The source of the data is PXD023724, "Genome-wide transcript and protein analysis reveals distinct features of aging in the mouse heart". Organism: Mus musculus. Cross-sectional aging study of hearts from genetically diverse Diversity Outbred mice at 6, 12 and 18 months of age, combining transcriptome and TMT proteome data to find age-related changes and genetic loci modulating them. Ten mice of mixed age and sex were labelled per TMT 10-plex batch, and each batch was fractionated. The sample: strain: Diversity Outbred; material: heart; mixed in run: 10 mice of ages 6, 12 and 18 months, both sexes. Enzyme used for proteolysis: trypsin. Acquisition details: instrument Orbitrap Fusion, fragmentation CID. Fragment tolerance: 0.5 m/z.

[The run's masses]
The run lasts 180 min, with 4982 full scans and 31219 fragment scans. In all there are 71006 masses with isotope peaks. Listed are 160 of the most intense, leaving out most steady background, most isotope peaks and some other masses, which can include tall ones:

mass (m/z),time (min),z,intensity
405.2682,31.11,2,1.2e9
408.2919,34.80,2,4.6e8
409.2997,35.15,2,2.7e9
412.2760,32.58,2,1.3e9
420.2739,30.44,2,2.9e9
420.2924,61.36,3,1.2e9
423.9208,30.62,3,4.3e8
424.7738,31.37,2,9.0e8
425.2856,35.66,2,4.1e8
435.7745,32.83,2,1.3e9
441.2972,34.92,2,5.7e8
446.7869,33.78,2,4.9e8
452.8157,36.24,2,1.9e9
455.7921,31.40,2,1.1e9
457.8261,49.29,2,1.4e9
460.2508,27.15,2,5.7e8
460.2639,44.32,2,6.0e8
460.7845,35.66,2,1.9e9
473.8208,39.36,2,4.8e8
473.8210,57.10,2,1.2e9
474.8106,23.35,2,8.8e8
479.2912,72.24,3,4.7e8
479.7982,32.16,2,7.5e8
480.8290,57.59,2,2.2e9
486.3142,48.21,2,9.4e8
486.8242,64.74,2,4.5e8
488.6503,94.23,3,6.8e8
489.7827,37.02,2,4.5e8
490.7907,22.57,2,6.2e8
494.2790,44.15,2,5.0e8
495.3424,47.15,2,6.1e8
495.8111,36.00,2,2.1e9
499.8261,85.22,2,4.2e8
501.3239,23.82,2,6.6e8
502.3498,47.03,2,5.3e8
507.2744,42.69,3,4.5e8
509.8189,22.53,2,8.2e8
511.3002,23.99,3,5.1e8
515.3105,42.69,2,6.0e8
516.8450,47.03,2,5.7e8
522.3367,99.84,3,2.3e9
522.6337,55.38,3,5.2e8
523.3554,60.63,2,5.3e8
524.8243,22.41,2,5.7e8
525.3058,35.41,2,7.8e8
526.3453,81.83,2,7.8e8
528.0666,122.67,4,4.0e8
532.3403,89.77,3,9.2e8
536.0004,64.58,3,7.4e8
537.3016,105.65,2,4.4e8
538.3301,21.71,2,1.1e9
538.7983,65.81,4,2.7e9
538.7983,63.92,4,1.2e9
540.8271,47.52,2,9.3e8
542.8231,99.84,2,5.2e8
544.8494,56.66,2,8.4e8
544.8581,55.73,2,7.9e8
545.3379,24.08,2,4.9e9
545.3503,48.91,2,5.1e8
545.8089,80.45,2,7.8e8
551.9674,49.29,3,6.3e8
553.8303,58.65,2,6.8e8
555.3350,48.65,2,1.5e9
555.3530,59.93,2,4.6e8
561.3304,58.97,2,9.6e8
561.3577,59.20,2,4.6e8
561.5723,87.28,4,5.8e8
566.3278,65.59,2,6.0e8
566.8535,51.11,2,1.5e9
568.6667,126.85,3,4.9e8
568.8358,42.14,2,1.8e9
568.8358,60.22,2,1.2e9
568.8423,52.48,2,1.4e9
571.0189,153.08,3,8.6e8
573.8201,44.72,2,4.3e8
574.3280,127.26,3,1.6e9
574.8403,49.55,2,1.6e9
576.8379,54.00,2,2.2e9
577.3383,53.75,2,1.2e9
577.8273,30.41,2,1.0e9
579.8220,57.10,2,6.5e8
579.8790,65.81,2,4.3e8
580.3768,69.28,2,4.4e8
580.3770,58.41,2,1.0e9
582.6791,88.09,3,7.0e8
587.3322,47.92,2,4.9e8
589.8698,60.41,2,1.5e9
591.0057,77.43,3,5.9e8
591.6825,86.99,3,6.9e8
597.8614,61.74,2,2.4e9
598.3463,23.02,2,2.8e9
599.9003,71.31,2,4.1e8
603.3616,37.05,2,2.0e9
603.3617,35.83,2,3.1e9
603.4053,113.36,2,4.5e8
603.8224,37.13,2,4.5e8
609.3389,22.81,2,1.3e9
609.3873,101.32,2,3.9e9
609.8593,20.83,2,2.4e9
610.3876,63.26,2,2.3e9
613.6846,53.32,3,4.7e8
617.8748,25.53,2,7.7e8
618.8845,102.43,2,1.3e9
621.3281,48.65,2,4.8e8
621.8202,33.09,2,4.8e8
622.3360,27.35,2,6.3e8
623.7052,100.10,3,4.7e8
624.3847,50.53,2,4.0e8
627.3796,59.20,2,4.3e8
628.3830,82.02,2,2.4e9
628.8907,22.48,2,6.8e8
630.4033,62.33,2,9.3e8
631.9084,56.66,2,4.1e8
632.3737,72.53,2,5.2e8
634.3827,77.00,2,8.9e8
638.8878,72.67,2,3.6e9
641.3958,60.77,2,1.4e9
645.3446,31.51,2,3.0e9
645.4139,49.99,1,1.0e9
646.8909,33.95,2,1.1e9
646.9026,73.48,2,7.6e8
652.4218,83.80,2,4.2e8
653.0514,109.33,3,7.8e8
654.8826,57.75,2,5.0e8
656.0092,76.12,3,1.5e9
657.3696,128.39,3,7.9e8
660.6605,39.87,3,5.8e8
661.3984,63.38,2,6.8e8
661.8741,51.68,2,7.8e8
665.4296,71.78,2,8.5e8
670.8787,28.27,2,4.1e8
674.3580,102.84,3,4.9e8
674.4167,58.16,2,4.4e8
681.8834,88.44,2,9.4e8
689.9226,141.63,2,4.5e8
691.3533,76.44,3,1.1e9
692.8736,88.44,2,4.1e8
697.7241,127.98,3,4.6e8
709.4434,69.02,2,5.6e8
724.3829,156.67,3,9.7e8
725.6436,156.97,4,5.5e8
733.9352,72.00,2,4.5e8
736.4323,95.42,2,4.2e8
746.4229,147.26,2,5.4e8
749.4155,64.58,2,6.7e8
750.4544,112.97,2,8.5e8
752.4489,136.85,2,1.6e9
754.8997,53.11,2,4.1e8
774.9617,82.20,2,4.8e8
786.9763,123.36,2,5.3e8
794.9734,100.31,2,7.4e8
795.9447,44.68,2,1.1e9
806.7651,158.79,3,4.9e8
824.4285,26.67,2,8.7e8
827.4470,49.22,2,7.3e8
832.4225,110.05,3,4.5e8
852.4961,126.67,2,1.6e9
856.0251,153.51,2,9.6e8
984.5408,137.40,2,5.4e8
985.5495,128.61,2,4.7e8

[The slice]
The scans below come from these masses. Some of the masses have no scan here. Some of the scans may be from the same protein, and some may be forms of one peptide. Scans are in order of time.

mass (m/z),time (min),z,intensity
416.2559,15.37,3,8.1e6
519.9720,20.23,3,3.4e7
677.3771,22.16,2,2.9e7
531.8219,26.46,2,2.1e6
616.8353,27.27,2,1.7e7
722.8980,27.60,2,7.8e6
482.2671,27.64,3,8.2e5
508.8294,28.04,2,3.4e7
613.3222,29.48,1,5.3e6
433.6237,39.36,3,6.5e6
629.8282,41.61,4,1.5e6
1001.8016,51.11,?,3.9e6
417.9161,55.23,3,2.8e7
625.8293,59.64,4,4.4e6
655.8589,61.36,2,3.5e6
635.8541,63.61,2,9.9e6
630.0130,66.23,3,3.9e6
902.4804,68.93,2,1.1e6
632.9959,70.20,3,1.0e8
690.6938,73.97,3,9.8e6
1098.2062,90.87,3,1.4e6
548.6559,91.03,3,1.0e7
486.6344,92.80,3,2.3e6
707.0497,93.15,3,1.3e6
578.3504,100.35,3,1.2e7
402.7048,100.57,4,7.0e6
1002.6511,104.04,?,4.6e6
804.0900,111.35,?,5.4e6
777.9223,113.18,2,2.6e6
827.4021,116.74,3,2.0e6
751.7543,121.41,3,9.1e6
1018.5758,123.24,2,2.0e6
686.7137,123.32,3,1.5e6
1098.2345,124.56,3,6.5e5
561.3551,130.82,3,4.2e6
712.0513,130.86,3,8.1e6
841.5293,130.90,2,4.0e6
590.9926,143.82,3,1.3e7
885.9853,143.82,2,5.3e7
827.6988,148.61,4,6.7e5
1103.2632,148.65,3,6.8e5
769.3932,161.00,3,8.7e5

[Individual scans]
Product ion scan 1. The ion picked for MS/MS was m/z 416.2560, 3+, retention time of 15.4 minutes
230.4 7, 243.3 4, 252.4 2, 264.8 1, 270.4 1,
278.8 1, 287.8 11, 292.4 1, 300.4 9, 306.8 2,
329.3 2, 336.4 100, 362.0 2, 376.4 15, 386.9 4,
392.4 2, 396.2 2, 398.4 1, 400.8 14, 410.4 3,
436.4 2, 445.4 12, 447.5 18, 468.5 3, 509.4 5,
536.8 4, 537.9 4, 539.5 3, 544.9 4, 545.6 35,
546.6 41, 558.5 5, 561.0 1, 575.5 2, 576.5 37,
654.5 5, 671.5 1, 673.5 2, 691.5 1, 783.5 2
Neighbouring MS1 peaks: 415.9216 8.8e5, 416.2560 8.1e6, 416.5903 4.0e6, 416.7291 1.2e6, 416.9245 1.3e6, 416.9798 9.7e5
Top candidate: [+229.1629]-VRADEAK[+229.1629] - almost certain
Protein: Laminin subunit beta-1 (Lamb1, P02469)
Marked peaks: 376.4 = y1 | 447.5 = y2 | 576.5 = y3 | 243.3 = b2(2+) | 336.4 = b4(2+) | 400.8 = b5(2+) | 558.5 = y3-18 | 673.5 = y4-18 | 468.5 = b2-17 | 539.5 = b3-17 | 654.5 = b4-17 | 783.5 = b5-17 | 410.4 = parent-18(3+)

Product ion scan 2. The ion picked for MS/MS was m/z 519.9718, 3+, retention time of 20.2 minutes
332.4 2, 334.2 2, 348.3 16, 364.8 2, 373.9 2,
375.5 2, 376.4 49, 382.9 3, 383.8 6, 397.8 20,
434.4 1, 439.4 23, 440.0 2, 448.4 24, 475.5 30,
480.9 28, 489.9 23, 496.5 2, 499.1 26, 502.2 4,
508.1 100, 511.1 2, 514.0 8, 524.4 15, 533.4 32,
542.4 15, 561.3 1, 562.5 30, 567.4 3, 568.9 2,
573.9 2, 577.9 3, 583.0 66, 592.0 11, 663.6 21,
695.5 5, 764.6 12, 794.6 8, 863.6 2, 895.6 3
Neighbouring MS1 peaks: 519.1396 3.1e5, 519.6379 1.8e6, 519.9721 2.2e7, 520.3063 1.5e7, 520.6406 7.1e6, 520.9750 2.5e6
Top candidate: [+229.1629]-HEAQVTTSVK[+229.1629] - almost certain
Protein: Obscurin (Obscn, A2AAJ9)
Marked peaks: 376.4 = y1 | 475.5 = y2 | 562.5 = y3 | 663.6 = y4 | 332.4 = y4(2+) | 764.6 = y5 | 382.9 = y5(2+) | 863.6 = y6 | 567.4 = b3 | 695.5 = b4 | 348.3 = b4(2+) | 794.6 = b5 | 397.8 = b5(2+) | 895.6 = b6 | 448.4 = b6(2+) | 499.1 = b7(2+) | 542.4 = b8(2+) | 592.0 = b9(2+) | 439.4 = b6-18(2+) | 489.9 = b7-18(2+) | 533.4 = b8-18(2+) | 583.0 = b9-18(2+) | 514.0 = parent-18(3+)

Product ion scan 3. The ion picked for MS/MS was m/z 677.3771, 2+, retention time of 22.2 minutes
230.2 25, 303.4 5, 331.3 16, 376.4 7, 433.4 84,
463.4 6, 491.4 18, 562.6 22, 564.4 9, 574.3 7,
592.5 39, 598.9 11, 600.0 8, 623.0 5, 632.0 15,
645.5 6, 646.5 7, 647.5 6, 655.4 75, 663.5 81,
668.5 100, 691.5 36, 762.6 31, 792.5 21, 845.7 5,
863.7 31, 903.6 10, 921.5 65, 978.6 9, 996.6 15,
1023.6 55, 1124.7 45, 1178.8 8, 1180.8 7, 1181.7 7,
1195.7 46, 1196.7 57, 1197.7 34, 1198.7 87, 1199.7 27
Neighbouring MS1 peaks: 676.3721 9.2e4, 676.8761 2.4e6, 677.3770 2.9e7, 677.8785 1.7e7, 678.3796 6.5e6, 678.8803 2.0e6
Top candidate: [+229.1629]-TC[+57.0215]TVTEGK[+229.1629] - almost certain
Protein: Obscurin (Obscn, A2AAJ9)
Marked peaks: 376.4 = y1 | 433.4 = y2 | 562.6 = y3 | 663.5 = y4 | 762.6 = y5 | 863.7 = y6 | 1023.6 = y7 | 331.3 = b1 | 491.4 = b2 | 592.5 = b3 | 691.5 = b4 | 792.5 = b5 | 921.5 = b6 | 978.6 = b7 | 645.5 = y4-18 | 646.5 = y4-17 | 845.7 = y6-18 | 574.3 = b3-18 | 903.6 = b6-18 | 303.4 = a1 | 463.4 = a2 | 564.4 = a3 | 668.5 = parent-18(2+)

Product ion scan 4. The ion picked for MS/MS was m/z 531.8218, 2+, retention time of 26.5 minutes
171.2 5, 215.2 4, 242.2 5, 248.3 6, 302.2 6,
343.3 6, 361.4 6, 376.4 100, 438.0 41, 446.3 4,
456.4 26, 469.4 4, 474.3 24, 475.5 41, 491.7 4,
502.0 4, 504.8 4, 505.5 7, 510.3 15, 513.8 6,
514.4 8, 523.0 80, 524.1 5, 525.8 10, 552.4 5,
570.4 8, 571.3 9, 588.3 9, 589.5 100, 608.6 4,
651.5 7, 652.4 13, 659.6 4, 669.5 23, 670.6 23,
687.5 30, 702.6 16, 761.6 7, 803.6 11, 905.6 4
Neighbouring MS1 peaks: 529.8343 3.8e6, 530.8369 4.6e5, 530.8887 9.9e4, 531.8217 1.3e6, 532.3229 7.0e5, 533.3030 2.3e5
Top candidate: TSATLNVK[+229.1629] - almost certain
Protein: Obscurin (Obscn, A2AAJ9)
Marked peaks: 376.4 = y1 | 475.5 = y2 | 589.5 = y3 | 702.6 = y4 | 803.6 = y5 | 438.0 = y6(2+) | 361.4 = b4 | 474.3 = b5 | 588.3 = b6 | 687.5 = b7 | 171.2 = b2-18 | 242.2 = b3-18 | 343.3 = b4-18 | 456.4 = b5-18 | 570.4 = b6-18 | 571.3 = b6-17 | 669.5 = b7-18 | 670.6 = b7-17 | 446.3 = a5 | 523.0 = parent-18(2+)

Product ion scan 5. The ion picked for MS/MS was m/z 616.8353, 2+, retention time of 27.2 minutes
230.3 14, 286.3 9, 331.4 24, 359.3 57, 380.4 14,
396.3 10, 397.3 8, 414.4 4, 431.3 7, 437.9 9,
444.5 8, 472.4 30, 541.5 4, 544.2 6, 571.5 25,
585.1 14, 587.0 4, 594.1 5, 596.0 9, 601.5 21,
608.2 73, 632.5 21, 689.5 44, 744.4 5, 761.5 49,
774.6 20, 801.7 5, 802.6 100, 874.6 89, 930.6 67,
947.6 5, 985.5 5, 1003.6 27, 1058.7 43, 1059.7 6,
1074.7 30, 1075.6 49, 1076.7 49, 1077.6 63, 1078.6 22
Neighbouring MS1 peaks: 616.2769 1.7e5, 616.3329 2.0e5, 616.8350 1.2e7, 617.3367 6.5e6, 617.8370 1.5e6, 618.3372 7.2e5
Top candidate: [+229.1629]-EIC[+57.0215]GIQQR - almost certain
Protein: Obscurin (Obscn, A2AAJ9)
Marked peaks: 431.3 = y3 | 601.5 = y5 | 761.5 = y6 | 874.6 = y7 | 437.9 = y7(2+) | 359.3 = b1 | 472.4 = b2 | 632.5 = b3 | 689.5 = b4 | 802.6 = b5 | 930.6 = b6 | 1058.7 = b7 | 286.3 = y2-17 | 414.4 = y3-17 | 744.4 = y6-17 | 331.4 = a1 | 444.5 = a2 | 774.6 = a5 | 608.2 = parent-18(2+) | 1059.7 = b7+i

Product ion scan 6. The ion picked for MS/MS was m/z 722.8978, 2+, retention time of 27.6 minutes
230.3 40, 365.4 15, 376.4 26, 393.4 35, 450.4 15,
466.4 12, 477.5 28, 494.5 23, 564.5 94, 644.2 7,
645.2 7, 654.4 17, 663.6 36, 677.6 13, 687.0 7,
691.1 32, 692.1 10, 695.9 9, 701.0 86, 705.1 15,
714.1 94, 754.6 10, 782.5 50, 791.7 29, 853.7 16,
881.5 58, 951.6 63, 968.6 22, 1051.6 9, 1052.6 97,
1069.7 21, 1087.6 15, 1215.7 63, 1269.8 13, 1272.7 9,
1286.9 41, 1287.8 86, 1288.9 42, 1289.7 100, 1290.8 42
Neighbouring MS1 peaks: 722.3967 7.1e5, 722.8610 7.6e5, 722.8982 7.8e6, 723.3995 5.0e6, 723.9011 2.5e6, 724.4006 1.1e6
Top candidate: [+229.1629]-YTC[+57.0215]QVSTK[+229.1629] - almost certain
Protein: Obscurin (Obscn, A2AAJ9)
Marked peaks: 376.4 = y1 | 477.5 = y2 | 564.5 = y3 | 663.6 = y4 | 791.7 = y5 | 951.6 = y6 | 1052.6 = y7 | 393.4 = b1 | 494.5 = b2 | 654.4 = b3 | 782.5 = b4 | 881.5 = b5 | 968.6 = b6 | 1069.7 = b7 | 1051.6 = b7-18 | 365.4 = a1 | 466.4 = a2 | 714.1 = parent-18(2+)

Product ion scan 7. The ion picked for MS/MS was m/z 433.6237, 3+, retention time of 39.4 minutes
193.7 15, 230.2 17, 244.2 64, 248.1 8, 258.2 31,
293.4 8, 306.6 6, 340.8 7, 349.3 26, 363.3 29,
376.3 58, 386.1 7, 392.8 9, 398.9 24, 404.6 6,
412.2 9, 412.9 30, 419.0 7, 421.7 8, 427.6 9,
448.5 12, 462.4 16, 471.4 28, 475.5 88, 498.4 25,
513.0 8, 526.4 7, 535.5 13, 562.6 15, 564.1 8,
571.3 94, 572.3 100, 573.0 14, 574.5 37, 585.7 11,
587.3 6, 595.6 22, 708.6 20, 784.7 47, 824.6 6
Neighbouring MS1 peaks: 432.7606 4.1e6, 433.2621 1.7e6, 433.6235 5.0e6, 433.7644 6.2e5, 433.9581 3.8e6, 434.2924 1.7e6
Top candidate: [+229.1629]-REPLVVK[+229.1629] - almost certain
Protein: Obscurin (Obscn, A2AAJ9)
Marked peaks: 376.3 = y1 | 475.5 = y2 | 574.5 = y3 | 784.7 = y5 | 392.8 = y5(2+) | 193.7 = b1(2+) | 258.2 = b2(2+) | 363.3 = b4(2+) | 824.6 = b5 | 412.9 = b5(2+) | 462.4 = b6(2+) | 448.5 = y6-18(2+) | 498.4 = b2-17 | 595.6 = b3-17

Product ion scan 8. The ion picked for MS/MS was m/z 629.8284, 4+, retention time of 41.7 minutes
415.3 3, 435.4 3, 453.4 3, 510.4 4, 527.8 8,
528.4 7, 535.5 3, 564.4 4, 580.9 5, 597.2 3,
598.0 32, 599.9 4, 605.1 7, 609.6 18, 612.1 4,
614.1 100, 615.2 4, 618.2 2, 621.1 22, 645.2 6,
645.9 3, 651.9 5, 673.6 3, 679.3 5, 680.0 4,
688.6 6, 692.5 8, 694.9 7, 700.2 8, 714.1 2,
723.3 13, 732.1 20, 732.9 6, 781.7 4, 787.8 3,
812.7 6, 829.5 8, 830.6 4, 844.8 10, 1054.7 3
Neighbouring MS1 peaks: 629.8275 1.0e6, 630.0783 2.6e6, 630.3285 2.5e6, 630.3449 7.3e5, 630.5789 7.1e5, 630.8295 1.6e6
Top candidate: [+229.1629]-IRENM[+15.9949]ASLQSSPQHQELFR - almost certain
Protein: Very long-chain specific acyl-CoA dehydrogenase, mitochondrial (Acadvl, P50544)
Marked peaks: 435.4 = y3 | 564.4 = y4 | 692.5 = y5 | 829.5 = y6 | 1054.7 = y8 | 527.8 = y8(2+) | 645.2 = b9(2+) | 688.6 = b10(2+) | 732.1 = b11(2+) | 844.8 = b13(2+) | 830.6 = y6+i

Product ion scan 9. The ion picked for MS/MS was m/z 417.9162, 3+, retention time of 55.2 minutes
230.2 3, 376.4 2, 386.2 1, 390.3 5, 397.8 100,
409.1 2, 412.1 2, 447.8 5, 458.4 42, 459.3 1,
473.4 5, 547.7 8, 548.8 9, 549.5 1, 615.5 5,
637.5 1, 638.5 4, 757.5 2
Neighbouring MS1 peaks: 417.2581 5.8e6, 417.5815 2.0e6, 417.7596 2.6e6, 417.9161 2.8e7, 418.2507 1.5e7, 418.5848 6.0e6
Top candidate: [+229.1629]-LDVAEPK[+229.1629] plus a sodium ion in place of a proton (+21.982 Da), site not determined - more likely than not
Protein: Obscurin (Obscn, A2AAJ9), if the peptide is right
Marked peaks: 376.4 = y1 | 473.4 = y2 | 397.8 = y5(2+) | 458.4 = b2 | 390.3 = b5(2+) | 459.3 = b2+i

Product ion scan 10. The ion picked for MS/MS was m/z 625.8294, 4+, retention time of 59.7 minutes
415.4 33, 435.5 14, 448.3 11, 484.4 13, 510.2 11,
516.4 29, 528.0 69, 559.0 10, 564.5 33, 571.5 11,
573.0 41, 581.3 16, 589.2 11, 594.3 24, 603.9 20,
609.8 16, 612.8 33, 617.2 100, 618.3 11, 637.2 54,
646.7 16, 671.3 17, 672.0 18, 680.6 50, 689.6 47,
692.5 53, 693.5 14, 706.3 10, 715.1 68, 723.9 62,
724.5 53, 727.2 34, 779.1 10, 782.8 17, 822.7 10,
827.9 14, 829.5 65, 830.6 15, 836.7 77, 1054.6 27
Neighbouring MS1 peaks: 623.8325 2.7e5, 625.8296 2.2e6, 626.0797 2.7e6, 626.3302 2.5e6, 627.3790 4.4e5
Relative to scan 8, this peptide measures about 16.00 Da lighter. The peaks in common include that scan's y3, y4, y5, y6, y8 and y8(2+). Moved by the same mass, divided by the ion's charge: that scan's b9(2+) to 637.2, b10(2+) to 680.6, b11(2+) to 723.9, b13(2+) to 836.7.
Top candidate: [+229.1629]-IRENMASLQSSPQHQELFR - almost certain
Protein: Very long-chain specific acyl-CoA dehydrogenase, mitochondrial (Acadvl, P50544)
Marked peaks: 435.5 = y3 | 564.5 = y4 | 692.5 = y5 | 829.5 = y6 | 415.4 = y6(2+) | 1054.6 = y8 | 528.0 = y8(2+) | 571.5 = y9(2+) | 779.1 = y13(2+) | 516.4 = b7(2+) | 573.0 = b8(2+) | 637.2 = b9(2+) | 680.6 = b10(2+) | 723.9 = b11(2+) | 836.7 = b13(2+) | 603.9 = b14(3+) | 646.7 = b15(3+) | 689.6 = b16(3+) | 693.5 = y5+i | 830.6 = y6+i

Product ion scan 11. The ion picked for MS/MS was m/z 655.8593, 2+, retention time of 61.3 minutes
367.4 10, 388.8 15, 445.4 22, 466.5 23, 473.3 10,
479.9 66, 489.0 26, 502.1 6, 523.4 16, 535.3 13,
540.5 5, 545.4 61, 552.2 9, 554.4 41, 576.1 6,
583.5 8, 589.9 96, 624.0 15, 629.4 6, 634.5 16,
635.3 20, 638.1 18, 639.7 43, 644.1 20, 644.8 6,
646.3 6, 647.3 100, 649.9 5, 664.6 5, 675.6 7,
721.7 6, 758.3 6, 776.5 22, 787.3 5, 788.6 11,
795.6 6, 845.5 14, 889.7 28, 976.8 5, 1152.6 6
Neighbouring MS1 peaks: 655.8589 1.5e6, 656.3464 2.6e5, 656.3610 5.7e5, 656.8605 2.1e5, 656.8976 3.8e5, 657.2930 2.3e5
Top candidate: [+229.1629]-HVGPGVLSMAN - almost certain
Protein: Peptidyl-prolyl cis-trans isomerase F, mitochondrial (Ppif, Q99KR7)
Marked peaks: 535.3 = y5 | 634.5 = y6 | 788.6 = y8 | 845.5 = y9 | 367.4 = b1 | 466.5 = b2 | 523.4 = b3 | 776.5 = b6 | 889.7 = b7 | 445.4 = b7(2+) | 976.8 = b8 | 489.0 = b8(2+) | 554.4 = b9(2+) | 589.9 = b10(2+) | 647.3 = parent-18(2+)

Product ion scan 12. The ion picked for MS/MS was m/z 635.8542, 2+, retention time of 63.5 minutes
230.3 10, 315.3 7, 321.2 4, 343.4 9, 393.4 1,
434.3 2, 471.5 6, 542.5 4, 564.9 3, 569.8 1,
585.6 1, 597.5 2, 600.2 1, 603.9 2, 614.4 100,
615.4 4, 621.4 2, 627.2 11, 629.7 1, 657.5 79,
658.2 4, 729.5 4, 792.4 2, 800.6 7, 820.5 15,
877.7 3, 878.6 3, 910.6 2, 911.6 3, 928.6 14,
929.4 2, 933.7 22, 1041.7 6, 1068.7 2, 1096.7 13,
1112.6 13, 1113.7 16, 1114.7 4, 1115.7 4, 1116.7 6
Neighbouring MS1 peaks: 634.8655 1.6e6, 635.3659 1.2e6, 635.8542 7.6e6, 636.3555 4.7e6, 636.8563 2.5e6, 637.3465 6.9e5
Top candidate: [+229.1629]-IQADYLYR - almost certain
Protein: NADH dehydrogenase [ubiquinone] iron-sulfur protein 8, mitochondrial (Ndufs8, Q8K3J1)
Marked peaks: 614.4 = y4 | 729.5 = y5 | 800.6 = y6 | 928.6 = y7 | 343.4 = b1 | 471.5 = b2 | 542.5 = b3 | 657.5 = b4 | 820.5 = b5 | 933.7 = b6 | 1096.7 = b7 | 321.2 = y2-17 | 434.3 = y3-17 | 910.6 = y7-18 | 911.6 = y7-17 | 315.3 = a1 | 627.2 = parent-18(2+) | 615.4 = y4+i | 929.4 = y7+i

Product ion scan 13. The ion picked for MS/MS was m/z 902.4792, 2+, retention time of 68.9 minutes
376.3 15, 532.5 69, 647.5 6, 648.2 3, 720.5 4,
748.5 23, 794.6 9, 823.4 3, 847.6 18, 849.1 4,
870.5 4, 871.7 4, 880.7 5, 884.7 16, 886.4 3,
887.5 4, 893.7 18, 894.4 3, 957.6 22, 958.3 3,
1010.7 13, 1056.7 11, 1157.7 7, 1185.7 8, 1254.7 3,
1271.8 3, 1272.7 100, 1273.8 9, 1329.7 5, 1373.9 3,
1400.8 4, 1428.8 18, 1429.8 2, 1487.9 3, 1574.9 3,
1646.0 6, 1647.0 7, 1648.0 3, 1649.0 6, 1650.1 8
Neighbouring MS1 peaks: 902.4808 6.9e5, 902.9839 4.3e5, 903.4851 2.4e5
Top candidate: [+229.1629]-SNTSEVYFDGVK[+229.1629] - almost certain
Protein: Very long-chain specific acyl-CoA dehydrogenase, mitochondrial (Acadvl, P50544)
Marked peaks: 376.3 = y1 | 532.5 = y3 | 647.5 = y4 | 794.6 = y5 | 957.6 = y6 | 1056.7 = y7 | 1185.7 = y8 | 1373.9 = y10 | 1487.9 = y11 | 748.5 = b5 | 847.6 = b6 | 1010.7 = b7 | 1157.7 = b8 | 1329.7 = b10 | 1428.8 = b11 | 720.5 = a5 | 1400.8 = a11 | 1272.7 = y9 or b9 | 893.7 = parent-18(2+) | 1429.8 = b11+i

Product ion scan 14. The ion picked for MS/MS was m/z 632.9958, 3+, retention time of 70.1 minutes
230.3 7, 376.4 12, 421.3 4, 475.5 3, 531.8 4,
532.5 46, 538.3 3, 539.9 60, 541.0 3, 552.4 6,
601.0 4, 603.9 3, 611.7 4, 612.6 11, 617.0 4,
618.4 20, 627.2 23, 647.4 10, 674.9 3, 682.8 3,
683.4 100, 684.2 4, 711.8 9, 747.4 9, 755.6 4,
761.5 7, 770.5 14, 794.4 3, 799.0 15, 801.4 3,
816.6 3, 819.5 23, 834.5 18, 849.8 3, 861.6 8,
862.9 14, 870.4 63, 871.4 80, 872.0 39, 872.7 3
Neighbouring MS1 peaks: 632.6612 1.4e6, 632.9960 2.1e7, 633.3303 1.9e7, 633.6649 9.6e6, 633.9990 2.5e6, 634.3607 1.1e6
Top candidate: no peptide assigned

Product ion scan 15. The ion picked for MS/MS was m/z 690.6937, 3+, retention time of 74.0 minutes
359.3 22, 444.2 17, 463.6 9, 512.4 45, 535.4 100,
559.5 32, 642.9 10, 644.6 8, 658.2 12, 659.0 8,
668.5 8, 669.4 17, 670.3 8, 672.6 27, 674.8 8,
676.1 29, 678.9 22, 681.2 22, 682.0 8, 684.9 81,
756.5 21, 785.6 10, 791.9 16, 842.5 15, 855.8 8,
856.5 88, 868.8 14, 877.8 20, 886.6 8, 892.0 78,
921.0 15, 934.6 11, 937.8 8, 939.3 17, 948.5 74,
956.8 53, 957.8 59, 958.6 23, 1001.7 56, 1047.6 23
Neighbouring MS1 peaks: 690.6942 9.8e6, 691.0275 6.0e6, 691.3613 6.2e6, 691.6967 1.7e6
Top candidate: [+229.1629]-SQNIITDSSSLNAEAIR with a sodium ion in place of a proton (+21.982 Da) (unlocalised) - about even
Protein: Spectrin beta chain, non-erythrocytic 1 (Sptbn1, Q62261), if the peptide is right
Marked peaks: 359.3 = y3 | 1047.6 = y10 | 877.8 = y16(2+) | 672.6 = b4 | 785.6 = b5 | 886.6 = b6 | 512.4 = b7(2+) | 642.9 = b10(2+) | 791.9 = b13(2+) | 856.5 = b14(2+) | 892.0 = b15(2+) | 948.5 = b16(2+) | 559.5 = y5 or b3 | 756.5 = b12(2+) or y14(2+) | 684.9 = parent-18(3+)

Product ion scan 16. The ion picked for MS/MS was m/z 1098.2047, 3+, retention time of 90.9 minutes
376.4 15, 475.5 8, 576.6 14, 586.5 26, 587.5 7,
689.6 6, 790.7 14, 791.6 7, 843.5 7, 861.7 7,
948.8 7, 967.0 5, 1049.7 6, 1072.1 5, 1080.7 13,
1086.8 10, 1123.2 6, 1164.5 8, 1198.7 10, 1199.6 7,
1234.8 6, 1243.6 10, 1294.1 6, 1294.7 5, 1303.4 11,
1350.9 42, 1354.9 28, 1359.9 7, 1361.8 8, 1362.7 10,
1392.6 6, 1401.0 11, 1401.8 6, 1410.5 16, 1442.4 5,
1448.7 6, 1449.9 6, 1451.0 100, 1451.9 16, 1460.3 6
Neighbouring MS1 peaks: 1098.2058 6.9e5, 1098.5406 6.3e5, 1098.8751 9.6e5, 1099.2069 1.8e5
Top candidate: [+229.1629]-DLQPQDSGQYSC[+57.0215]SFGDQTTSATLTVK[+229.1629] - almost certain
Protein: Obscurin (Obscn, A2AAJ9)
Marked peaks: 376.4 = y1 | 475.5 = y2 | 576.6 = y3 | 689.6 = y4 | 790.7 = y5 | 861.7 = y6 | 948.8 = y7 | 1049.7 = y8 | 1451.0 = y12 | 586.5 = b3 | 1198.7 = b9 | 1361.8 = b10 | 1072.1 = b17(2+) | 1401.0 = b24-18(2+) | 587.5 = b3+i | 791.6 = y5+i | 1199.6 = b9+i | 1451.9 = y12+i

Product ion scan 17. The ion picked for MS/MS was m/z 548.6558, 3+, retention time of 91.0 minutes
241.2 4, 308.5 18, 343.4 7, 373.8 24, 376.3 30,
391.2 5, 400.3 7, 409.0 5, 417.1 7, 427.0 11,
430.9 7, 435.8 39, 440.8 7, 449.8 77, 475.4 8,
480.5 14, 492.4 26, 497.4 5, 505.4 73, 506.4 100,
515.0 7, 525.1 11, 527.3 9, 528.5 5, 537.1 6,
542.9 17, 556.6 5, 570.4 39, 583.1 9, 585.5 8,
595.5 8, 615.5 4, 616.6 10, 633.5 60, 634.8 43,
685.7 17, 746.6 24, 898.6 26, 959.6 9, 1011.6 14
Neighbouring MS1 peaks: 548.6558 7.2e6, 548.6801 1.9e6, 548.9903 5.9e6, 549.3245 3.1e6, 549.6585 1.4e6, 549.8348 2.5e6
Top candidate: [+229.1629]-IHN[+0.9840]FGVIQEK[+229.1629] - highly likely
Protein: Very long-chain specific acyl-CoA dehydrogenase, mitochondrial (Acadvl, P50544)
Marked peaks: 376.3 = y1 | 505.4 = y2 | 633.5 = y3 | 746.6 = y4 | 373.8 = y4(2+) | 583.1 = y8(2+) | 343.4 = b1 | 480.5 = b2 | 595.5 = b3 | 400.3 = b5(2+) | 898.6 = b6 | 449.8 = b6(2+) | 1011.6 = b7 | 506.4 = b7(2+) | 570.4 = b8(2+) | 634.8 = b9(2+) | 615.5 = y3-18 | 391.2 = b5-18(2+) | 440.8 = b6-18(2+) | 497.4 = b7-18(2+) | 542.9 = parent-18(3+)

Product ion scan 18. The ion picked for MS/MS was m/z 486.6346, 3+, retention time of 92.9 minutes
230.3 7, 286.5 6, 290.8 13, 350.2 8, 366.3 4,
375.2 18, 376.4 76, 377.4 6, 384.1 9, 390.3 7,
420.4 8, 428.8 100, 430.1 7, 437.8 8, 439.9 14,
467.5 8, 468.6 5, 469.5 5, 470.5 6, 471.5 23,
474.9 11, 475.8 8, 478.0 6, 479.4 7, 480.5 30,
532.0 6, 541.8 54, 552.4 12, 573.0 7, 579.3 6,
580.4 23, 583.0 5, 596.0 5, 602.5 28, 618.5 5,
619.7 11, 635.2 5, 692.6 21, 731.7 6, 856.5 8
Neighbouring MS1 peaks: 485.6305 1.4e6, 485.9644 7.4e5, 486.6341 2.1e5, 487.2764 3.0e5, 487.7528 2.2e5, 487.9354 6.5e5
Top candidate: [+229.1629]-HNVFEILK[+229.1629] - almost certain
Protein: Protein mono-ADP-ribosyltransferase PARP9 (Parp9, Q8CAS9)
Marked peaks: 376.4 = y1 | 602.5 = y3 | 731.7 = y4 | 366.3 = y4(2+) | 439.9 = y5(2+) | 580.4 = b3 | 290.8 = b3(2+) | 856.5 = b5 | 428.8 = b5(2+) | 541.8 = b7(2+) | 471.5 = y2-18 | 552.4 = a3 | 377.4 = y1+i

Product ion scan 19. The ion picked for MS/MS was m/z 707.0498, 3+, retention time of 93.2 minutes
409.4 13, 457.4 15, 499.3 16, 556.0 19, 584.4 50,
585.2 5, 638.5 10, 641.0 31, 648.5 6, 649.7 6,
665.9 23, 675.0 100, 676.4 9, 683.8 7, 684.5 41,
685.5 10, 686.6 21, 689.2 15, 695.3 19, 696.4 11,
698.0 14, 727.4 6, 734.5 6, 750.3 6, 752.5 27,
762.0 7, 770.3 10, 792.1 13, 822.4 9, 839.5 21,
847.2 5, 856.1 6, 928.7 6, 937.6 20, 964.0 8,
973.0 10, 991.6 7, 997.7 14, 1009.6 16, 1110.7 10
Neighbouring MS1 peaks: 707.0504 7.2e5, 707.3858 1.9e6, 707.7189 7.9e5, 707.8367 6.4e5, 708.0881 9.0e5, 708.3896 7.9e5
Top candidate: [+229.1629]-QVPSELGGLGLSNTQYAR - almost certain
Protein: Very long-chain specific acyl-CoA dehydrogenase, mitochondrial (Acadvl, P50544)
Marked peaks: 409.4 = y3 | 638.5 = y5 | 839.5 = y7 | 1009.6 = y9 | 457.4 = b2 | 997.7 = b8 | 1110.7 = b9 | 556.0 = b9(2+) | 584.4 = b10(2+) | 641.0 = b11(2+) | 684.5 = b12(2+) | 792.1 = b14(2+) | 856.1 = b15(2+) | 937.6 = b16(2+) | 973.0 = b17(2+) | 734.5 = y6-18 | 991.6 = y9-18 | 847.2 = b15-18(2+) | 928.7 = b16-18(2+) | 675.0 = y13(2+) or b12-18(2+) | 752.5 = y6 or b5-18

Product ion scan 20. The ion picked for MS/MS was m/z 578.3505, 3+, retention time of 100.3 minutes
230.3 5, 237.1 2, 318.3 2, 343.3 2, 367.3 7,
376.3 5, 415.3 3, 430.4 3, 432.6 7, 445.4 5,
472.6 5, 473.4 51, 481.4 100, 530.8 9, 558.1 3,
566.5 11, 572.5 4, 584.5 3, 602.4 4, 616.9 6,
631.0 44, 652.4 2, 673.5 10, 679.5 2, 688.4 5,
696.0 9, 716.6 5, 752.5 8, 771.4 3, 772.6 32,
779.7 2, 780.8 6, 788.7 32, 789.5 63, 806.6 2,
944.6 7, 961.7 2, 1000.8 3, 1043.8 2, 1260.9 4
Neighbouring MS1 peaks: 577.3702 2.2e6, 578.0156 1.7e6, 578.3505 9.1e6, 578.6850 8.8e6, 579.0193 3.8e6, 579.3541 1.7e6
Top candidate: [+229.1629]-LSFRLDVAEPK[+229.1629] - almost certain
Protein: Obscurin (Obscn, A2AAJ9)
Marked peaks: 376.3 = y1 | 473.4 = y2 | 602.4 = y3 | 673.5 = y4 | 772.6 = y5 | 1000.8 = y7 | 652.4 = y9(2+) | 696.0 = y10(2+) | 343.3 = b1 | 430.4 = b2 | 367.3 = b4(2+) | 961.7 = b6 | 481.4 = b6(2+) | 530.8 = b7(2+) | 566.5 = b8(2+) | 1260.9 = b9 | 631.0 = b9(2+) | 679.5 = b10(2+) | 584.5 = y3-18 | 716.6 = b4-17 | 944.6 = b6-17 | 472.6 = b6-18(2+) | 572.5 = parent-18(3+)

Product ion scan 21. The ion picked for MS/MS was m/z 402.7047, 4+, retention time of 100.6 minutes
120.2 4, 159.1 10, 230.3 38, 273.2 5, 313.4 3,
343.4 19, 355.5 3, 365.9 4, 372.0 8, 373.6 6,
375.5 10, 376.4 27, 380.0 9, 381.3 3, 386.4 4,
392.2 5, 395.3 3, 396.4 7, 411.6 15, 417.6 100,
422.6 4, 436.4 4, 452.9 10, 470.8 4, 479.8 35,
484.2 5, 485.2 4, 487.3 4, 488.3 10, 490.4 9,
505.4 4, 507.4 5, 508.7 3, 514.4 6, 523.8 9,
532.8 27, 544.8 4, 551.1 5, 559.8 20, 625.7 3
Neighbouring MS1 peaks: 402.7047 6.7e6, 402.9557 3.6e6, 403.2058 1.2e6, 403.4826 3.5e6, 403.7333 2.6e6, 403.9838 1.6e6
Top candidate: [+229.1629]-IFC[+57.0215]SEAAWK[+229.1629], carrying a calcium ion in place of two protons (+37.947 Da) at an undetermined site - highly likely
Protein: Very long-chain specific acyl-CoA dehydrogenase, mitochondrial (Acadvl, P50544)
Marked peaks: 376.4 = y1 | 436.4 = y5(2+) | 479.8 = y6(2+) | 559.8 = y7(2+) | 343.4 = b1 | 490.4 = b2 | 452.9 = b5(2+) | 488.3 = b6(2+) | 523.8 = b7(2+) | 120.2 = imm F | 159.1 = imm W

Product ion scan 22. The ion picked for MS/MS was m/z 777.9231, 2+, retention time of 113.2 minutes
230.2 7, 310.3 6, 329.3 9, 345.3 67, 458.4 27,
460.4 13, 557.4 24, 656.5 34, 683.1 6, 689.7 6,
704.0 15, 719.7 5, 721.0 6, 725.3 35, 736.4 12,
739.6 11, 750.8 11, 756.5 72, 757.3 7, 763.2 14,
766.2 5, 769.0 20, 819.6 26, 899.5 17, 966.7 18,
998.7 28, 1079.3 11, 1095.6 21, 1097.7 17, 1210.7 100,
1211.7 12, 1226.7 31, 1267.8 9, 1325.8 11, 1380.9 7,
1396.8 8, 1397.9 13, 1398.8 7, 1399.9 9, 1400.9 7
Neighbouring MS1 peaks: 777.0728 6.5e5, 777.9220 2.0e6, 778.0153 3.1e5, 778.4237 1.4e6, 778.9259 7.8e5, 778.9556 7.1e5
Top candidate: [+229.1629]-VEVVYFEN[+0.9840]GLR - almost certain
Protein: Obscurin (Obscn, A2AAJ9)
Marked peaks: 345.3 = y3 | 460.4 = y4 | 736.4 = y6 | 899.5 = y7 | 998.7 = y8 | 1097.7 = y9 | 1226.7 = y10 | 329.3 = b1 | 458.4 = b2 | 557.4 = b3 | 656.5 = b4 | 819.6 = b5 | 966.7 = b6 | 1095.6 = b7 | 1210.7 = b8 | 1267.8 = b9 | 1380.9 = b10 | 769.0 = parent-18(2+) | 1211.7 = b8+i

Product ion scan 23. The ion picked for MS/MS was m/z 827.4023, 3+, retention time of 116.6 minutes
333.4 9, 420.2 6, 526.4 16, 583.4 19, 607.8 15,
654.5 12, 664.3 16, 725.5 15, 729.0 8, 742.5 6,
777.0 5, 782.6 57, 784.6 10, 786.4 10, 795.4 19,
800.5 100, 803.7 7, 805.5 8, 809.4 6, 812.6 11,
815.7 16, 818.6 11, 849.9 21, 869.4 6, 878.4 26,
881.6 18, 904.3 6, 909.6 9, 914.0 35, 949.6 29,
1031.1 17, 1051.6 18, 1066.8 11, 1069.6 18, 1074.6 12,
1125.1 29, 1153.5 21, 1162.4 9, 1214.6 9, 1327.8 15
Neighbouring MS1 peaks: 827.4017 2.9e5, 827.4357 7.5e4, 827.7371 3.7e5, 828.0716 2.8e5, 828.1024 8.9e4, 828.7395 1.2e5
Top candidate: [+229.1629]-EDSGQYAAYISNAVGAAYSSAR - almost certain
Protein: Obscurin (Obscn, A2AAJ9)
Marked peaks: 333.4 = y3 | 420.2 = y4 | 583.4 = y5 | 654.5 = y6 | 725.5 = y7 | 782.6 = y8 | 881.6 = y9 | 1066.8 = y11 | 786.4 = y16(2+) | 909.6 = b6 | 1051.6 = b8 | 526.4 = b8(2+) | 1214.6 = b9 | 1327.8 = b10 | 800.5 = b13(2+) | 849.9 = b14(2+) | 878.4 = b15(2+) | 914.0 = b16(2+) | 949.6 = b17(2+) | 1031.1 = b18(2+) | 1074.6 = b19(2+) | 869.4 = b15-18(2+) | 1153.5 = b21(2+) or y12

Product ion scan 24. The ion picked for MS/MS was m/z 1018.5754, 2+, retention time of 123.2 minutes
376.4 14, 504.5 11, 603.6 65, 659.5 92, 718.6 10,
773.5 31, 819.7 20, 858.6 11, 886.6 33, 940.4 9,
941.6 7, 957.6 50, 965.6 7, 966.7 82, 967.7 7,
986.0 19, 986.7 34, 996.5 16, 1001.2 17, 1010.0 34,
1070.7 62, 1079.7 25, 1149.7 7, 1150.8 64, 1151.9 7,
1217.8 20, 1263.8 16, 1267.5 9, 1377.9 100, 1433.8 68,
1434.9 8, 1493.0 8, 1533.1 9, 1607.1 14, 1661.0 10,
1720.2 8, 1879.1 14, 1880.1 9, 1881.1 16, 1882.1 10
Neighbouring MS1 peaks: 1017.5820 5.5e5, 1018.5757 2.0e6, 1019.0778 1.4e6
Top candidate: [+229.1629]-SINDNIAIFTDVQK[+229.1629] - almost certain
Protein: Cytoskeleton-associated protein 4 (Ckap4, Q8BMK4)
Marked peaks: 376.4 = y1 | 504.5 = y2 | 603.6 = y3 | 718.6 = y4 | 819.7 = y5 | 966.7 = y6 | 1079.7 = y7 | 1150.8 = y8 | 1263.8 = y9 | 1377.9 = y10 | 1493.0 = y11 | 1607.1 = y12 | 1720.2 = y13 | 659.5 = b4 | 773.5 = b5 | 886.6 = b6 | 957.6 = b7 | 1070.7 = b8 | 1217.8 = b9 | 1433.8 = b11 | 1533.1 = b12 | 1661.0 = b13 | 858.6 = a6 | 1010.0 = parent-18(2+) | 967.7 = y6+i | 1151.9 = y8+i | 1434.9 = b11+i

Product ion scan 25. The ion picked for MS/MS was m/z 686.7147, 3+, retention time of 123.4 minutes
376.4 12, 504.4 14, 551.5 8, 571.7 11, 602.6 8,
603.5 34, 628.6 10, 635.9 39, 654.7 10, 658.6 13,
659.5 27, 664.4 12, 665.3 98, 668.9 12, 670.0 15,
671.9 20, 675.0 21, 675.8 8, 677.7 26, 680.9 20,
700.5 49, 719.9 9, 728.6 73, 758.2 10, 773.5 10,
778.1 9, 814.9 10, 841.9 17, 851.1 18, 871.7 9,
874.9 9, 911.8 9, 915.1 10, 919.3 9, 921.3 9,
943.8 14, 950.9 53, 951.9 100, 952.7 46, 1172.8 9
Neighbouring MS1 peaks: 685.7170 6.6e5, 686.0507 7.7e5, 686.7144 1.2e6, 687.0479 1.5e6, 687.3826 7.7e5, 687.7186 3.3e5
Compared with scan 24, the neutral mass is about 21.99 Da heavier. The peaks in common include scan 24's b4, b5, y1, y2 and y3. Shifted by that mass: that scan's y8 to 1172.8.
Top candidate: [+229.1629]-SINDNIAIFTDVQK[+229.1629] with a sodium ion in place of a proton (+21.982 Da) (unlocalised) - highly likely
Protein: Cytoskeleton-associated protein 4 (Ckap4, Q8BMK4)
Marked peaks: 376.4 = y1 | 504.4 = y2 | 603.5 = y3 | 551.5 = y7(2+) | 1172.8 = y8 | 700.5 = y10(2+) | 758.2 = y11(2+) | 814.9 = y12(2+) | 871.7 = y13(2+) | 659.5 = b4 | 773.5 = b5 | 728.6 = b11(2+) | 778.1 = b12(2+) | 841.9 = b13(2+) | 680.9 = parent-18(3+)

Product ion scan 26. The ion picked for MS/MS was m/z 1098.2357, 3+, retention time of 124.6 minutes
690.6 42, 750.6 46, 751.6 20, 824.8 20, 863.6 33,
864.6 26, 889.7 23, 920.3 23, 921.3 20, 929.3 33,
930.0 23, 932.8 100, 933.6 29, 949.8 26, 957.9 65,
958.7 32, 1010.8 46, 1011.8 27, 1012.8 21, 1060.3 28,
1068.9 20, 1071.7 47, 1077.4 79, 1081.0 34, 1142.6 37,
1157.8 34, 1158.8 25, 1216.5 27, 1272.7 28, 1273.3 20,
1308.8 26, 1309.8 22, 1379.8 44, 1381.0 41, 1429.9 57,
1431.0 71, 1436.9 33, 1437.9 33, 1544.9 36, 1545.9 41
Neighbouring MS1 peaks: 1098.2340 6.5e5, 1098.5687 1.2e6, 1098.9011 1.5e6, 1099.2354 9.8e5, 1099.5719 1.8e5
Top candidate: [+229.1629]-HVGPGVLSM[+15.9949]ANAGPNTN[+0.9840]GSQFFIC[+57.0215]TIK[+229.1629] - about even or [+229.1629]-HVGP[+15.9949]GVLSMANAGPNTN[+0.9840]GSQFFIC[+57.0215]TIK[+229.1629] - less likely or [+229.1629]-HVGPGVLSM[+15.9949]ANAGPN[+0.9840]TNGSQFFIC[+57.0215]TIK[+229.1629] - less likely
Protein: Peptidyl-prolyl cis-trans isomerase F, mitochondrial (Ppif, Q99KR7)
Marked peaks, assuming the first: 750.6 = y4 | 863.6 = y5 | 1010.8 = y6 | 1157.8 = y7 | 1429.9 = y10 | 1544.9 = y11 | 929.3 = y14(2+) | 957.9 = y15(2+) | 889.7 = b7 | 1379.8 = b12 | 690.6 = b12(2+) | 1436.9 = b13 | 824.8 = b15(2+) | 932.8 = b17(2+) | 1068.9 = b20(2+) | 920.3 = y14-18(2+) | 1308.8 = b11 or y22(2+) | 751.6 = y4+i | 1011.8 = y6+i | 1158.8 = y7+i | 1381.0 = b12+i | 1437.9 = b13+i | 1545.9 = y11+i

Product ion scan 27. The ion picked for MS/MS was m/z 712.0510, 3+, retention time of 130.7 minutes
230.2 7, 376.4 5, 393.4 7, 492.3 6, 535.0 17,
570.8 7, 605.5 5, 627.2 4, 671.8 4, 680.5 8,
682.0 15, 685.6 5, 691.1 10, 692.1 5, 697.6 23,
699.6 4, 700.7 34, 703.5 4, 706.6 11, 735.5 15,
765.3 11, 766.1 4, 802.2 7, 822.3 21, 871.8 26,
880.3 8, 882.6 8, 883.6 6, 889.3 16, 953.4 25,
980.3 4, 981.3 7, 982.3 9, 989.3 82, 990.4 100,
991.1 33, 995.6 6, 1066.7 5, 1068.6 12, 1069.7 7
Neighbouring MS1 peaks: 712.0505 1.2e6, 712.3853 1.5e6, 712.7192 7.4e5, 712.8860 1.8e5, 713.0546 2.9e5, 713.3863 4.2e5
Top candidate: no confident match

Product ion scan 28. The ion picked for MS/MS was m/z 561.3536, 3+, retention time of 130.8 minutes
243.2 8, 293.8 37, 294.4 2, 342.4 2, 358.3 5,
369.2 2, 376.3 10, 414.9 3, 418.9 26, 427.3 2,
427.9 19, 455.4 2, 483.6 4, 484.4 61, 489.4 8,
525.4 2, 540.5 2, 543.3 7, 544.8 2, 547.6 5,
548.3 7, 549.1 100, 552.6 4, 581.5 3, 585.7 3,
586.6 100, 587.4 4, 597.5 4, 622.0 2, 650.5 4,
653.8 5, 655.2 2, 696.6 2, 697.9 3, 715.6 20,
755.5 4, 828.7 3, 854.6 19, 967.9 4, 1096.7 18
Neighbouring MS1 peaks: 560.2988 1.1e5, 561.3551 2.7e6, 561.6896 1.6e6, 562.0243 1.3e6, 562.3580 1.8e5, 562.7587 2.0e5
Top candidate: [+229.1629]-VPEVTVLEPLK[+229.1629] - almost certain
Protein: Obscurin (Obscn, A2AAJ9)
Marked peaks: 376.3 = y1 | 489.4 = y2 | 586.6 = y3 | 293.8 = y3(2+) | 715.6 = y4 | 828.7 = y5 | 414.9 = y5(2+) | 755.5 = b5 | 854.6 = b6 | 427.9 = b6(2+) | 484.4 = b7(2+) | 1096.7 = b8 | 549.1 = b8(2+) | 597.5 = b9(2+) | 418.9 = b6-18(2+) | 587.4 = y3+i

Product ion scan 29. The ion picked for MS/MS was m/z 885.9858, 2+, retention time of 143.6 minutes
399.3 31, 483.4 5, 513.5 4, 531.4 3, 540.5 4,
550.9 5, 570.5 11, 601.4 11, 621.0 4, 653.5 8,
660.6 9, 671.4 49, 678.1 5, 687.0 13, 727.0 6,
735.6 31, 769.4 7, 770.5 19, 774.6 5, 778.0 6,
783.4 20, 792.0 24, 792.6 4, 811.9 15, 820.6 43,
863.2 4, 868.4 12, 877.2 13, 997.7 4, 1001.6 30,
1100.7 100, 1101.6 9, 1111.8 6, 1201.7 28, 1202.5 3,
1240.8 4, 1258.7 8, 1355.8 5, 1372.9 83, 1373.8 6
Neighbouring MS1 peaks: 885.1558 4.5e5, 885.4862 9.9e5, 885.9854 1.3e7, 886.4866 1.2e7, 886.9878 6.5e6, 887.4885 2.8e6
Top candidate: [+229.1629]-AMVENGGLVTGNPLGI - almost certain
Protein: Very long-chain specific acyl-CoA dehydrogenase, mitochondrial (Acadvl, P50544)
Marked peaks: 399.3 = y4 | 570.5 = y6 | 671.4 = y7 | 770.5 = y8 | 997.7 = y11 | 1111.8 = y12 | 531.4 = b3 | 660.6 = b4 | 774.6 = b5 | 1001.6 = b8 | 1100.7 = b9 | 1201.7 = b10 | 1258.7 = b11 | 1372.9 = b12 | 653.5 = y7-18 | 1355.8 = b12-17 | 877.2 = parent-18(2+) | 1101.6 = b9+i | 1373.8 = b12+i

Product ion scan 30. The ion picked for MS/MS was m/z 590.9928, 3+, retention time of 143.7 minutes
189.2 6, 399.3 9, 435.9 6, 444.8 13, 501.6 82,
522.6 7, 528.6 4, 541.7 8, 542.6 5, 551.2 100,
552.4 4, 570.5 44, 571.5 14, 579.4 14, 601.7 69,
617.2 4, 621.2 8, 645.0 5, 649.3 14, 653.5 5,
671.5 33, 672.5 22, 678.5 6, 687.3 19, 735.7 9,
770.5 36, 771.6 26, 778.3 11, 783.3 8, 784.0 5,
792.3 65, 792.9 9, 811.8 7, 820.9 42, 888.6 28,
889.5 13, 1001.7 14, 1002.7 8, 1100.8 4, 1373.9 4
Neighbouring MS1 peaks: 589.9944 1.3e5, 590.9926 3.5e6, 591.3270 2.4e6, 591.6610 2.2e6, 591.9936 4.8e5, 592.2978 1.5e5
Same neutral mass as scan 29, at another charge and at about the same time. The peaks in common include scan 29's b8, b9, y4, y6, y7 and y8.
Top candidate: [+229.1629]-AMVENGGLVTGNPLGI - highly likely
Protein: Very long-chain specific acyl-CoA dehydrogenase, mitochondrial (Acadvl, P50544)
Marked peaks: 189.2 = y2 | 399.3 = y4 | 570.5 = y6 | 671.5 = y7 | 770.5 = y8 | 888.6 = b7 | 444.8 = b7(2+) | 1001.7 = b8 | 501.6 = b8(2+) | 1100.8 = b9 | 551.2 = b9(2+) | 601.7 = b10(2+) | 687.3 = b12(2+) | 735.7 = b13(2+) | 792.3 = b14(2+) | 820.9 = b15(2+) | 653.5 = y7-18 | 621.2 = b11-18(2+) | 783.3 = b14-18(2+) | 571.5 = y6+i | 889.5 = b7+i | 1002.7 = b8+i

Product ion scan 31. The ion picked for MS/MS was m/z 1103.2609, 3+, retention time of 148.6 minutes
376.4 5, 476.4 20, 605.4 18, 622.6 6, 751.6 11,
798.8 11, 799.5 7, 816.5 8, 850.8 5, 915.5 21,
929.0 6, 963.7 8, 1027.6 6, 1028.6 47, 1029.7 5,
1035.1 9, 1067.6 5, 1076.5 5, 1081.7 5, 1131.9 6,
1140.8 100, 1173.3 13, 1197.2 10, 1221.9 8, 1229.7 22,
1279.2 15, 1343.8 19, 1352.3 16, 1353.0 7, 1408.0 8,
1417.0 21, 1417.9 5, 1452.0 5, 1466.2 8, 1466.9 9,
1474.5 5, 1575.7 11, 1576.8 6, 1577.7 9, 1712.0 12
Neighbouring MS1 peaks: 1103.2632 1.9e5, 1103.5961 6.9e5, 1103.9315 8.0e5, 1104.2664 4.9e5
Top candidate: [+229.1629]-MDEPNVIPNK[+229.1629]PYTEEELVEFVK[+229.1629] - almost certain
Protein: Calsequestrin-2 (Casq2, O09161)
Marked peaks: 376.4 = y1 | 622.6 = y3 | 751.6 = y4 | 850.8 = y5 | 963.7 = y6 | 1221.9 = y8 | 1452.0 = y10 | 1712.0 = y12 | 1140.8 = y15(2+) | 1197.2 = y16(2+) | 1352.3 = y19(2+) | 1417.0 = y20(2+) | 1474.5 = y21(2+) | 476.4 = b2 | 605.4 = b3 | 816.5 = b5 | 915.5 = b6 | 1028.6 = b7 | 929.0 = b12(2+) | 1173.3 = b16(2+) | 1229.7 = b17(2+) | 1279.2 = b18(2+) | 1343.8 = b19(2+) | 1466.9 = b21(2+) | 1131.9 = y15-18(2+) | 1408.0 = y20-18(2+) | 1035.1 = y13(2+) or b14-18(2+) | 1029.7 = b7+i

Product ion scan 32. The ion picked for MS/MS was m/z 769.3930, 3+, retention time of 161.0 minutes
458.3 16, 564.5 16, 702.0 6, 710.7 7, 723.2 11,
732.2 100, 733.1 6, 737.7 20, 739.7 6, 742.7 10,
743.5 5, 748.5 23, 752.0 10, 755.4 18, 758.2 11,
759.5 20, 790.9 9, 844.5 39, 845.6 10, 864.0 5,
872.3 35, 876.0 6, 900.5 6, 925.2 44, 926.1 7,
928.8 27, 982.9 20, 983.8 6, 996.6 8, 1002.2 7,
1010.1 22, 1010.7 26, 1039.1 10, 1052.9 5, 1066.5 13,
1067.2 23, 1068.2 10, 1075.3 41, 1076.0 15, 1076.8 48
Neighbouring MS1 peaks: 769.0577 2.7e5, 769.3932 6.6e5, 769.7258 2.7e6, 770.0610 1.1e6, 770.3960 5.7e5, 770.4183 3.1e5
Top candidate: no confident match

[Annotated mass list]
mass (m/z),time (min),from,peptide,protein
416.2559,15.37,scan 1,[+229.1629]-VRADEAK[+229.1629],Lamb1
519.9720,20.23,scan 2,[+229.1629]-HEAQVTTSVK[+229.1629],Obscn
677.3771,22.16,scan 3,[+229.1629]-TC[+57.0215]TVTEGK[+229.1629],Obscn
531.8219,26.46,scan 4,TSATLNVK[+229.1629],Obscn
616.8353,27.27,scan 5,[+229.1629]-EIC[+57.0215]GIQQR,Obscn
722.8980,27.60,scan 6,[+229.1629]-YTC[+57.0215]QVSTK[+229.1629],Obscn
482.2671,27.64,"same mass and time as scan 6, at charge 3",[+229.1629]-YTC[+57.0215]QVSTK[+229.1629],Obscn
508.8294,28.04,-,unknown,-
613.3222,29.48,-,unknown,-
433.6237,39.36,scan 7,[+229.1629]-REPLVVK[+229.1629],Obscn
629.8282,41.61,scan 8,[+229.1629]-IRENM[+15.9949]ASLQSSPQHQELFR,Acadvl
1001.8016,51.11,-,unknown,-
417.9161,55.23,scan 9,"[+229.1629]-LDVAEPK[+229.1629], carrying a sodium ion in place of a proton (+21.982 Da) at an undetermined site (uncertain)","Obscn, if the peptide is right"
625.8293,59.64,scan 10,[+229.1629]-IRENMASLQSSPQHQELFR,Acadvl
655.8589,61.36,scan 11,[+229.1629]-HVGPGVLSMAN,Ppif
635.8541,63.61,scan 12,[+229.1629]-IQADYLYR,Ndufs8
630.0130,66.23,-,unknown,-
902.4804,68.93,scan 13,[+229.1629]-SNTSEVYFDGVK[+229.1629],Acadvl
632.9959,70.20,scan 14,unknown,-
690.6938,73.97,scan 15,"[+229.1629]-SQNIITDSSSLNAEAIR plus a sodium ion in place of a proton (+21.982 Da), site not determined (only a guess)","Sptbn1, if the peptide is right"
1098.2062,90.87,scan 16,[+229.1629]-DLQPQDSGQYSC[+57.0215]SFGDQTTSATLTVK[+229.1629],Obscn
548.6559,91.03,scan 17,[+229.1629]-IHN[+0.9840]FGVIQEK[+229.1629],Acadvl
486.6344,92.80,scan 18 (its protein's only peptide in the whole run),[+229.1629]-HNVFEILK[+229.1629],Parp9 (rests on one peptide)
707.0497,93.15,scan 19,[+229.1629]-QVPSELGGLGLSNTQYAR,Acadvl
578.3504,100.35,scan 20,[+229.1629]-LSFRLDVAEPK[+229.1629],Obscn
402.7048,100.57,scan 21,[+229.1629]-IFC[+57.0215]SEAAWK[+229.1629] with a calcium ion in place of two protons (+37.947 Da) (unlocalised),Acadvl
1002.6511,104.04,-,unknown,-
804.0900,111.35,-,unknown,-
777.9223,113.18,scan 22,[+229.1629]-VEVVYFEN[+0.9840]GLR,Obscn
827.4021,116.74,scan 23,[+229.1629]-EDSGQYAAYISNAVGAAYSSAR,Obscn
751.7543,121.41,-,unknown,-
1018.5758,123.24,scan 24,[+229.1629]-SINDNIAIFTDVQK[+229.1629],Ckap4
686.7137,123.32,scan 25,[+229.1629]-SINDNIAIFTDVQK[+229.1629] + a sodium ion in place of a proton (+21.982 Da) (site open),Ckap4
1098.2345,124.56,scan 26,[+229.1629]-HVGPGVLSM[+15.9949]ANAGPNTN[+0.9840]GSQFFIC[+57.0215]TIK[+229.1629] (site uncertain),Ppif
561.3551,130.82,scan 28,[+229.1629]-VPEVTVLEPLK[+229.1629],Obscn
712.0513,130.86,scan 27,unknown,-
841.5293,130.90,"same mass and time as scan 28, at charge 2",[+229.1629]-VPEVTVLEPLK[+229.1629],Obscn
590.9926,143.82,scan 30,[+229.1629]-AMVENGGLVTGNPLGI,Acadvl
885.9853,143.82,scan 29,[+229.1629]-AMVENGGLVTGNPLGI,Acadvl
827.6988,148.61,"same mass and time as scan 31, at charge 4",[+229.1629]-MDEPNVIPNK[+229.1629]PYTEEELVEFVK[+229.1629],Casq2
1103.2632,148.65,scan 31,[+229.1629]-MDEPNVIPNK[+229.1629]PYTEEELVEFVK[+229.1629],Casq2
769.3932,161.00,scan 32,unknown,-

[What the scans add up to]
- Scans 2, 3, 4, 5, 6, 7, 16, 20, 22, 23 and 28: 11 peptides of Obscurin (Obscn, A2AAJ9). These scans cover residues 244-251, 942-952, 2158-2164, 3677-3702, 4296-4303, 5193-5203, 5332-5342, 5784-5793, 5918-5925, 6275-6296 and 6947-6954 of its 8886 residues. Scan 9 may belong here too.
- Scans 8, 10, 13, 17, 19, 21, 29 and 30: 6 peptides of Very long-chain specific acyl-CoA dehydrogenase, mitochondrial (Acadvl, P50544). These scans cover residues 146-163, 306-317, 374-383, 421-429, 615-633 and 641-656 of its 656 residues.
- Scans 11 and 26: 2 peptides of Peptidyl-prolyl cis-trans isomerase F, mitochondrial (Ppif, Q99KR7). These scans cover residues 133-159 of its 206 residues.